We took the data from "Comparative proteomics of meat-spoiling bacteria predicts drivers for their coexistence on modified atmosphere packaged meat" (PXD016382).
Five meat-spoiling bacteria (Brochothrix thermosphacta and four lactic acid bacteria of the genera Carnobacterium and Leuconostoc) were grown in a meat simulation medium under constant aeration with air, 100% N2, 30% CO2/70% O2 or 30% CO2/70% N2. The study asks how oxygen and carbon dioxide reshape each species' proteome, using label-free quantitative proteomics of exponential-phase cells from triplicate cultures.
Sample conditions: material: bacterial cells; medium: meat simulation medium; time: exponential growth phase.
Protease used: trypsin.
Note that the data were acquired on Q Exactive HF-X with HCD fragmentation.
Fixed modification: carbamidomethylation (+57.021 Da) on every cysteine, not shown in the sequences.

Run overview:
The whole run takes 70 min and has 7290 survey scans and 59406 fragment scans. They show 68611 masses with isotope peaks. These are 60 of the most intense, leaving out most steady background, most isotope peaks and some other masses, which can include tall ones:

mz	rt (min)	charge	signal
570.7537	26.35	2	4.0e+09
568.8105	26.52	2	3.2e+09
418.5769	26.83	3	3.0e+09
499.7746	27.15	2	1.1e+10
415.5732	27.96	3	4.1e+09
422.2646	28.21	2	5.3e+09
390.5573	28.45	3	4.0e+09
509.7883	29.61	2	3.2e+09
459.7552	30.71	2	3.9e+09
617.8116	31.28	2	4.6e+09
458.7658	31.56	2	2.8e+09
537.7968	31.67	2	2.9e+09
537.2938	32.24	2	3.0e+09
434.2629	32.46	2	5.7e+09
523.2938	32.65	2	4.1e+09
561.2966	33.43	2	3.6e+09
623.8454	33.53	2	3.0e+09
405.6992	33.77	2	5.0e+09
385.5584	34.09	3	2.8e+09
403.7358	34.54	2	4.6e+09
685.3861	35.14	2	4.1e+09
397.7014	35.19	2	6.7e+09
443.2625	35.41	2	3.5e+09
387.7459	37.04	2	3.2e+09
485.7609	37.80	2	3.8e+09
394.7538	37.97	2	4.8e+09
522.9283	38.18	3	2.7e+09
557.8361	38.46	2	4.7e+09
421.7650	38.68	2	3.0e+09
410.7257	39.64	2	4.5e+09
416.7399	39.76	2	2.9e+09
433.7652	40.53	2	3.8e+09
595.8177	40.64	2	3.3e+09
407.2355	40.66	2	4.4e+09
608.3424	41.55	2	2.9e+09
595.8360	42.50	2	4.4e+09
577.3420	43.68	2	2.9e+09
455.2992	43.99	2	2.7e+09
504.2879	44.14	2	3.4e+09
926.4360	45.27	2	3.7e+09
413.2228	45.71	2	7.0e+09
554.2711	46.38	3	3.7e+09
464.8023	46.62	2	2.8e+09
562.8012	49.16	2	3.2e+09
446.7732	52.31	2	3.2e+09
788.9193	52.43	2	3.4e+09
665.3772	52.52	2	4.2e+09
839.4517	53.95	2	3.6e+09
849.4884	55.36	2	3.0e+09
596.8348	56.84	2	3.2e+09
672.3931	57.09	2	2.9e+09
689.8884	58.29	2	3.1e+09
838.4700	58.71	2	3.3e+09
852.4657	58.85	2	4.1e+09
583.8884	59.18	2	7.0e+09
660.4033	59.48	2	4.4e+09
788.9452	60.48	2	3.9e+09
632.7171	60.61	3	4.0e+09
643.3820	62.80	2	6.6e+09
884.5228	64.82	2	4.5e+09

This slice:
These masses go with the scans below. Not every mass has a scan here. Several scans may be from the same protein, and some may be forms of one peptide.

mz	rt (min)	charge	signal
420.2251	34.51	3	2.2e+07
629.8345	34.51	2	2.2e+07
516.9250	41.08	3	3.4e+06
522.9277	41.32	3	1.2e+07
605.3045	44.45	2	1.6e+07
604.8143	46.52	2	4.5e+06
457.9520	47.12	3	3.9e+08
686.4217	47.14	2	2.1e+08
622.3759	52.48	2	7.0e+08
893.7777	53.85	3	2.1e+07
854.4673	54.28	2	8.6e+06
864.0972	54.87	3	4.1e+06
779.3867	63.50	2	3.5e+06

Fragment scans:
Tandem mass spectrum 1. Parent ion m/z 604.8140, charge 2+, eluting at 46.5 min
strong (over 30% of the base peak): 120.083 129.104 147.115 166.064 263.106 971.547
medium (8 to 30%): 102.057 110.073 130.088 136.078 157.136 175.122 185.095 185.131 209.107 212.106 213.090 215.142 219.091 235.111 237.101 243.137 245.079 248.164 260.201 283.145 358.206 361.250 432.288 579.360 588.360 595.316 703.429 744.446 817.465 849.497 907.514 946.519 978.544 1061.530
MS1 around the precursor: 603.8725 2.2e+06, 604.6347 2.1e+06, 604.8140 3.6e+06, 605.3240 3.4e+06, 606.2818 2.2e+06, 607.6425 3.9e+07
Ranked matches:
1. FDENACVIIK - confident, 99%
Source protein: Large ribosomal subunit protein uL14 (rplNA, A0A1D2JVB3)
Peak annotations: [(147.115, "y1 +K"), (260.201, "y2 +I"), (703.429, "y6"), (817.465, "y7 +N"), (946.519, "y8 +E"), (1061.530, "y9 +D"), (263.106, "b2 +FD"), (129.104, "y1-H2O"), (130.088, "y1-NH3"), (235.111, "a2"), (102.057, "E immonium"), (120.083, "F immonium")]

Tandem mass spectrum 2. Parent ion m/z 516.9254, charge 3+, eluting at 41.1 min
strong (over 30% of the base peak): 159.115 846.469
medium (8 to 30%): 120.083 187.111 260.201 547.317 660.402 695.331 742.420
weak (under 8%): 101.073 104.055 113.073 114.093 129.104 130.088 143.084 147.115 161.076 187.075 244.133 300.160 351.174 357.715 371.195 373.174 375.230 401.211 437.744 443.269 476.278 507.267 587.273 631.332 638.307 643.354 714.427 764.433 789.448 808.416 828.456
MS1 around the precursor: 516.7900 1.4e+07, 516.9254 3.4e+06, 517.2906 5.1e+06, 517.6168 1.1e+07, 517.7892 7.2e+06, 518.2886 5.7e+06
Ranked matches: no reliable match

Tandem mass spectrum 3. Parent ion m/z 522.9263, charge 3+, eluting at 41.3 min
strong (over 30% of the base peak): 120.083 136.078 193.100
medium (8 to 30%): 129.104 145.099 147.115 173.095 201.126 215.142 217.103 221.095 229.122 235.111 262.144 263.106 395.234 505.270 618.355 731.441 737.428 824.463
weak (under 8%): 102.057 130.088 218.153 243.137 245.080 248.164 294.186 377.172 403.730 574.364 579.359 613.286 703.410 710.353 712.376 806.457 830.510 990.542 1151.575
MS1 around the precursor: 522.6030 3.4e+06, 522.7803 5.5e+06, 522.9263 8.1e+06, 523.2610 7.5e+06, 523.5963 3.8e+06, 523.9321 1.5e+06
Compared with scan 1, this peptide measures about 358.14 Da heavier. Recurring here: that scan's b2 and y1. Moved by the same mass: scan 1's y2 to 618.355 (y5 here).
Ranked matches:
1. FDENACVIIKDDK - confident, 99%
Source protein: Large ribosomal subunit protein uL14 (rplNA, A0A1D2JVB3)
Peak annotations: [(147.115, "y1 +K"), (262.144, "y2 +D"), (377.172, "y3 +D"), (505.270, "y4 +K"), (618.355, "y5 +I"), (731.441, "y6 +I"), (830.510, "y7 +V"), (990.542, "y8 +C"), (710.353, "y12(2+)"), (263.106, "b2 +FD"), (129.104, "y1-H2O"), (130.088, "y1-NH3"), (235.111, "a2"), (245.080, "internal-DE"), (102.057, "E immonium"), (120.083, "F immonium")]
Further peaks fit a co-eluting peptide: GYSGTAIFTK [z=2] - b2 221.095, y2 248.164, y3 395.234, y5 579.359, y7 737.428, y8 824.463

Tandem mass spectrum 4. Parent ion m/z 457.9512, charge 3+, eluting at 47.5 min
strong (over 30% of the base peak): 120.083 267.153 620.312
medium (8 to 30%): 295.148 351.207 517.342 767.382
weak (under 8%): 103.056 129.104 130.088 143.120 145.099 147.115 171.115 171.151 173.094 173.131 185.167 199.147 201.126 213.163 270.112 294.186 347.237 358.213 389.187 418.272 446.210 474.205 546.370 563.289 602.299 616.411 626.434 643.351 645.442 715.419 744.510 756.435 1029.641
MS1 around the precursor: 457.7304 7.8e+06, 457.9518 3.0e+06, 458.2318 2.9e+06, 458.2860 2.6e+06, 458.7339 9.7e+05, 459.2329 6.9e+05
Ranked matches:
1. KTAGIGDIVVATVK - probable, 90%
Source protein: Large ribosomal subunit protein uL14 (rplNA, A0A1D2JVB3)
Peak annotations: [(147.115, "y1 +K"), (347.237, "y3 +TV"), (418.272, "y4 +A"), (517.342, "y5 +V"), (616.411, "y6 +V"), (358.213, "b4"), (643.351, "b7 +IGD"), (756.435, "b8 +I"), (129.104, "y1-H2O"), (130.088, "y1-NH3"), (201.126, "y4-NH3(2+)")]
Further peaks fit a co-eluting peptide: FFGPDGFK [z=2] - y2 294.186, b2 295.148, y3 351.207, y5 563.289, y6 620.312, y7 767.382

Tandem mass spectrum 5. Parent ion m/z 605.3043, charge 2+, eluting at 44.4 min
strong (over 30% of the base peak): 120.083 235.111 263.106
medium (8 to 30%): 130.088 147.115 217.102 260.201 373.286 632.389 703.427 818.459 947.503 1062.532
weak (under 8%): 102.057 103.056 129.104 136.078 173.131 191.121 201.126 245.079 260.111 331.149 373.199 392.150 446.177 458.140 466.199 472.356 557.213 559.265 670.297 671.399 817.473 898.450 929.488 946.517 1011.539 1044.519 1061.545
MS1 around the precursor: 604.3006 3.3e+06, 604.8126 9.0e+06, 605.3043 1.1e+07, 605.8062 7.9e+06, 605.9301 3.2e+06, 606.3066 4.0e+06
Relative to scan 1, the neutral mass is about 0.98 Da heavier. The peaks in common include that scan's b2, y1, y2 and y6. Moved by the same mass: scan 1's y7 to 818.459, y8 to 947.503, y9 to 1062.532.
Ranked matches:
1. FDEN(deam)ACVIIK - confident, 99%
Source protein: Large ribosomal subunit protein uL14 (rplNA, A0A1D2JVB3)
Peak annotations: [(147.115, "y1 +K"), (260.201, "y2 +I"), (373.286, "y3 +I"), (472.356, "y4 +V"), (632.389, "y5 +C"), (703.427, "y6 +A"), (818.459, "y7 +N(deam)"), (947.503, "y8 +E"), (1062.532, "y9 +D"), (263.106, "b2 +FD"), (392.150, "b3 +E"), (129.104, "y1-H2O"), (130.088, "y1-NH3"), (929.488, "y8-H2O"), (1044.519, "y9-H2O"), (235.111, "a2"), (245.079, "internal-DE"), (260.111, "internal-CV"), (331.149, "internal-ACV"), (446.177, "internal-N(deam)ACV"), (102.057, "E immonium"), (120.083, "F immonium")]

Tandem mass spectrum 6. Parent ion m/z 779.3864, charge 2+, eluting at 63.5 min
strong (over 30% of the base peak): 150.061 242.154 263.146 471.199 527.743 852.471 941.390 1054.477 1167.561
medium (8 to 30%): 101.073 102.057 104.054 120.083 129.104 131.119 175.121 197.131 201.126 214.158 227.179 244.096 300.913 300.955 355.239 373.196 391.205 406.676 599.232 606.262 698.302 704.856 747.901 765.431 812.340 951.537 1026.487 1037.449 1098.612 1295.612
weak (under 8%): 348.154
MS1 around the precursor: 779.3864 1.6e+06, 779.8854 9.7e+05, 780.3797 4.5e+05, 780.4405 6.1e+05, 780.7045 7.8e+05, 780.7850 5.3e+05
Ranked matches:
1. HSQMDVNELLQLM - confident, 99%
Source protein: Master regulator for biofilm formation via regulation of RNase Y (rnyA, A0A1D2L3A4)
Peak annotations: [(150.061, "y1 +M"), (263.146, "y2 +L"), (391.205, "y3 +Q"), (599.232, "b5"), (698.302, "b6 +V"), (812.340, "b7 +N"), (406.676, "b7(2+)"), (941.390, "b8 +E"), (471.199, "b8(2+)"), (1054.477, "b9 +L"), (527.743, "b9(2+)"), (1167.561, "b10 +L"), (1295.612, "b11 +Q"), (704.856, "b12(2+) +L"), (373.196, "y3-H2O"), (1037.449, "b9-NH3"), (1026.487, "a9"), (214.158, "internal-LQ-CO"), (227.179, "internal-LL"), (242.154, "internal-LQ"), (244.096, "internal-NE"), (355.239, "internal-LLQ"), (101.073, "Q immonium"), (102.057, "E immonium"), (104.054, "M immonium")]

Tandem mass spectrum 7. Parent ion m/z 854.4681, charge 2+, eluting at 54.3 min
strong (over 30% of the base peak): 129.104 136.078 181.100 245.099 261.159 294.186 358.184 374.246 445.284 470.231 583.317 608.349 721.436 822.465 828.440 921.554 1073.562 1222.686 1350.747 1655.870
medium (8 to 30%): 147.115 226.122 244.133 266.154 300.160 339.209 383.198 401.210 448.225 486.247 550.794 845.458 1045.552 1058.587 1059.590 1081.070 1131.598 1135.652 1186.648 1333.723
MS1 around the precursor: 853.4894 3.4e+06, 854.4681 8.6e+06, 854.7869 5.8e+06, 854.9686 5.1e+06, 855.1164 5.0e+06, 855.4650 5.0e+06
Ranked matches:
1. M(ox)PIQSDVTVLYALNK - confident, 99%
Source protein: Endolytic murein transglycosylase (mltG, A0A1D2LB22)
Peak annotations: [(147.115, "y1 +K"), (261.159, "y2 +N"), (374.246, "y3 +L"), (445.284, "y4 +A"), (608.349, "y5 +Y"), (721.436, "y6 +L"), (921.554, "y8 +TV"), (1135.652, "y10 +DV"), (1222.686, "y11 +S"), (1350.747, "y12 +Q"), (245.099, "b2 +M(ox)P"), (358.184, "b3 +I"), (486.247, "b4 +Q"), (129.104, "y1-H2O"), (244.133, "y2-NH3"), (1333.723, "y12-NH3"), (181.100, "b2-CH4SO"), (294.186, "b3-CH4SO"), (822.465, "parent-CH4SO(2+)"), (845.458, "parent-H2O(2+)"), (339.209, "internal-PIQ"), (136.078, "Y immonium")]

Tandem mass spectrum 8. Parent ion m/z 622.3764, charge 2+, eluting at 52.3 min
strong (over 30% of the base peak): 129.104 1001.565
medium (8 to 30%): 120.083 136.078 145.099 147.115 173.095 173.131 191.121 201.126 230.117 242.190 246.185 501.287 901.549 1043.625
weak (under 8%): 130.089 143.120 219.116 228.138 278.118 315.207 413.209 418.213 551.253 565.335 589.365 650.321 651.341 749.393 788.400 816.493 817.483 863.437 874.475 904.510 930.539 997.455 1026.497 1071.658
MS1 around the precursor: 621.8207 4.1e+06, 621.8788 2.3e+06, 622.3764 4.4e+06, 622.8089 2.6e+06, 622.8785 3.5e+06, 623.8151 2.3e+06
Ranked matches:
1. TAGIGDIVVATVK - probable, 90%
Source protein: Large ribosomal subunit protein uL14 (rplNA, A0A1D2JVB3)
Peak annotations: [(147.115, "y1 +K"), (246.185, "y2 +V"), (901.549, "y9"), (1071.658, "y11 +GI"), (173.095, "b2 +TA"), (230.117, "b3 +G"), (129.104, "y1-H2O"), (130.089, "y1-NH3"), (145.099, "a2")]
Further peaks fit a co-eluting peptide: TVLNNIDLTIK [z=2] - b2 201.126, y5 589.365, y7 816.493, y8 930.539, y9 1043.625

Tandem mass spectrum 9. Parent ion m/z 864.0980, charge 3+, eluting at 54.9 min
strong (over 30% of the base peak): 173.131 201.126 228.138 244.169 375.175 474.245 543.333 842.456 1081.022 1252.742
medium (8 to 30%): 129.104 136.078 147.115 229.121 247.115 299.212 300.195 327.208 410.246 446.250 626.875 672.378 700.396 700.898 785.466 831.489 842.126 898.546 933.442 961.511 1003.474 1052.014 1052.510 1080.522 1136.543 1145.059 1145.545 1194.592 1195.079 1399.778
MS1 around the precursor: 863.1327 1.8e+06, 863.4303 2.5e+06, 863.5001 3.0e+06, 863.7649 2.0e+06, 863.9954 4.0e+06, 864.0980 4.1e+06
Ranked matches: unassigned

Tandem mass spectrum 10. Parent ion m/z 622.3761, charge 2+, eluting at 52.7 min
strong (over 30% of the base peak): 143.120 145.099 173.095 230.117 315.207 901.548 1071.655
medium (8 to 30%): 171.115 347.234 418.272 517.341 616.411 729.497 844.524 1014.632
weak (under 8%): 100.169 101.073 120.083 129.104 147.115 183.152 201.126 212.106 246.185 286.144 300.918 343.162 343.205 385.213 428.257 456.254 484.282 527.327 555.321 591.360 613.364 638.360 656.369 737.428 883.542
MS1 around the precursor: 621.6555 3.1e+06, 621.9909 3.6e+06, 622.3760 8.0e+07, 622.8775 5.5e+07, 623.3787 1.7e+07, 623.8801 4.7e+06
The same precursor as scan 8 and at about the same time. The peaks in common include that scan's b2, b3, y1, y2, y9 and y11.
Ranked matches:
1. TAGIGDIVVATVK - confident, 99%
Source protein: Large ribosomal subunit protein uL14 (rplNA, A0A1D2JVB3)
Peak annotations: [(147.115, "y1 +K"), (246.185, "y2 +V"), (347.234, "y3 +T"), (418.272, "y4 +A"), (517.341, "y5 +V"), (616.411, "y6 +V"), (729.497, "y7 +I"), (844.524, "y8 +D"), (901.548, "y9 +G"), (1014.632, "y10 +I"), (1071.655, "y11 +G"), (173.095, "b2 +TA"), (230.117, "b3 +G"), (343.205, "b4 +I"), (129.104, "y1-H2O"), (883.542, "y9-H2O"), (527.327, "y11-H2O(2+)"), (212.106, "b3-H2O"), (145.099, "a2"), (315.207, "a4"), (613.364, "parent-H2O(2+)"), (143.120, "internal-GI-CO"), (171.115, "internal-GI"), (201.126, "internal-TV"), (286.144, "internal-IGD"), (385.213, "internal-GDIV")]

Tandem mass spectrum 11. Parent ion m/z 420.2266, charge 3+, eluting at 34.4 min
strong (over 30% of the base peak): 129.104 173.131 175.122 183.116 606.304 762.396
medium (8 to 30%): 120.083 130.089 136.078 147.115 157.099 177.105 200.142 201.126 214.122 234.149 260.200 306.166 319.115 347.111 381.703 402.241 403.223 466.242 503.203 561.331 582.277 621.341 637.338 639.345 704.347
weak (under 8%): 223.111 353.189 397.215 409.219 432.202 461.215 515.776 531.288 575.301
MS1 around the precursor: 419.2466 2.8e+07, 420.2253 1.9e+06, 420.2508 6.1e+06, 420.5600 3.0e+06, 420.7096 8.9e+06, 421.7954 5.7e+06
Ranked matches:
1. EVVNLEHYQK - confident, 99%
Source protein: Master regulator for biofilm formation via regulation of RNase Y (rnyA, A0A1D2L3A4)
Peak annotations: [(147.115, "y1 +K"), (575.301, "y4 +HYQ"), (704.347, "y5 +E"), (409.219, "y6(2+) +L"), (466.242, "y7(2+) +N"), (515.776, "y8(2+) +V"), (129.104, "y1-H2O"), (130.089, "y1-NH3"), (201.126, "a2"), (136.078, "Y immonium")]

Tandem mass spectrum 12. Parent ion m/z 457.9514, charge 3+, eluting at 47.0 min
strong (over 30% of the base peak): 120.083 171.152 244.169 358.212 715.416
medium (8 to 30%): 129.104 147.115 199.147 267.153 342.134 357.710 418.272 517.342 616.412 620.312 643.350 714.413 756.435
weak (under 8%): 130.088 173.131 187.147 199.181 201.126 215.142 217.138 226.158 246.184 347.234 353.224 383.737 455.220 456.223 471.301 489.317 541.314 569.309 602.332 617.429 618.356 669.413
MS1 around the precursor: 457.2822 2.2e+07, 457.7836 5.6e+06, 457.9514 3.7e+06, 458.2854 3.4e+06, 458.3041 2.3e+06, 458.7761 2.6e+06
Same precursor as scan 4 and at about the same time. Recurring here: that scan's b4, b7, b8, y1, y3, y4, y5 and y6.
Ranked matches:
1. KTAGIGDIVVATVK - confident, 99%
Source protein: Large ribosomal subunit protein uL14 (rplNA, A0A1D2JVB3)
Peak annotations: [(147.115, "y1 +K"), (246.184, "y2 +V"), (347.234, "y3 +T"), (418.272, "y4 +A"), (517.342, "y5 +V"), (616.412, "y6 +V"), (358.212, "b4"), (471.301, "b5 +I"), (643.350, "b7 +GD"), (756.435, "b8 +I"), (129.104, "y1-H2O"), (130.088, "y1-NH3"), (201.126, "y4-NH3(2+)")]

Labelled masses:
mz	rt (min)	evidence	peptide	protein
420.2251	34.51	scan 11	EVVNLEHYQK	rnyA
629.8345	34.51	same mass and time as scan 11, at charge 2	EVVNLEHYQK	rnyA
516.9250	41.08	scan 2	unknown	-
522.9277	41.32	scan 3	FDENACVIIKDDK	rplNA
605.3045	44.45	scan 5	FDEN(deam)ACVIIK	rplNA
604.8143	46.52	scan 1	FDENACVIIK	rplNA
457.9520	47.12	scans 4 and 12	KTAGIGDIVVATVK	rplNA
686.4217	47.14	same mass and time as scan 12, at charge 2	KTAGIGDIVVATVK	rplNA
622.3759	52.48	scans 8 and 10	TAGIGDIVVATVK	rplNA
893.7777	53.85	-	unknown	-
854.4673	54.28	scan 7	M(ox)PIQSDVTVLYALNK	mltG
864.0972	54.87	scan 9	unknown	-
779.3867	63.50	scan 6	HSQMDVNELLQLM	rnyA

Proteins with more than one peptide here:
- Scans 1, 3, 4, 5, 8, 10 and 12: 4 peptides of Large ribosomal subunit protein uL14 (rplNA, A0A1D2JVB3). These scans cover residues 31-44 and 79-91 of its 122 residues.
- Scans 6 and 11: 2 peptides of Master regulator for biofilm formation via regulation of RNase Y (rnyA, A0A1D2L3A4). These scans cover residues 53-62 and 91-103 of its 122 residues.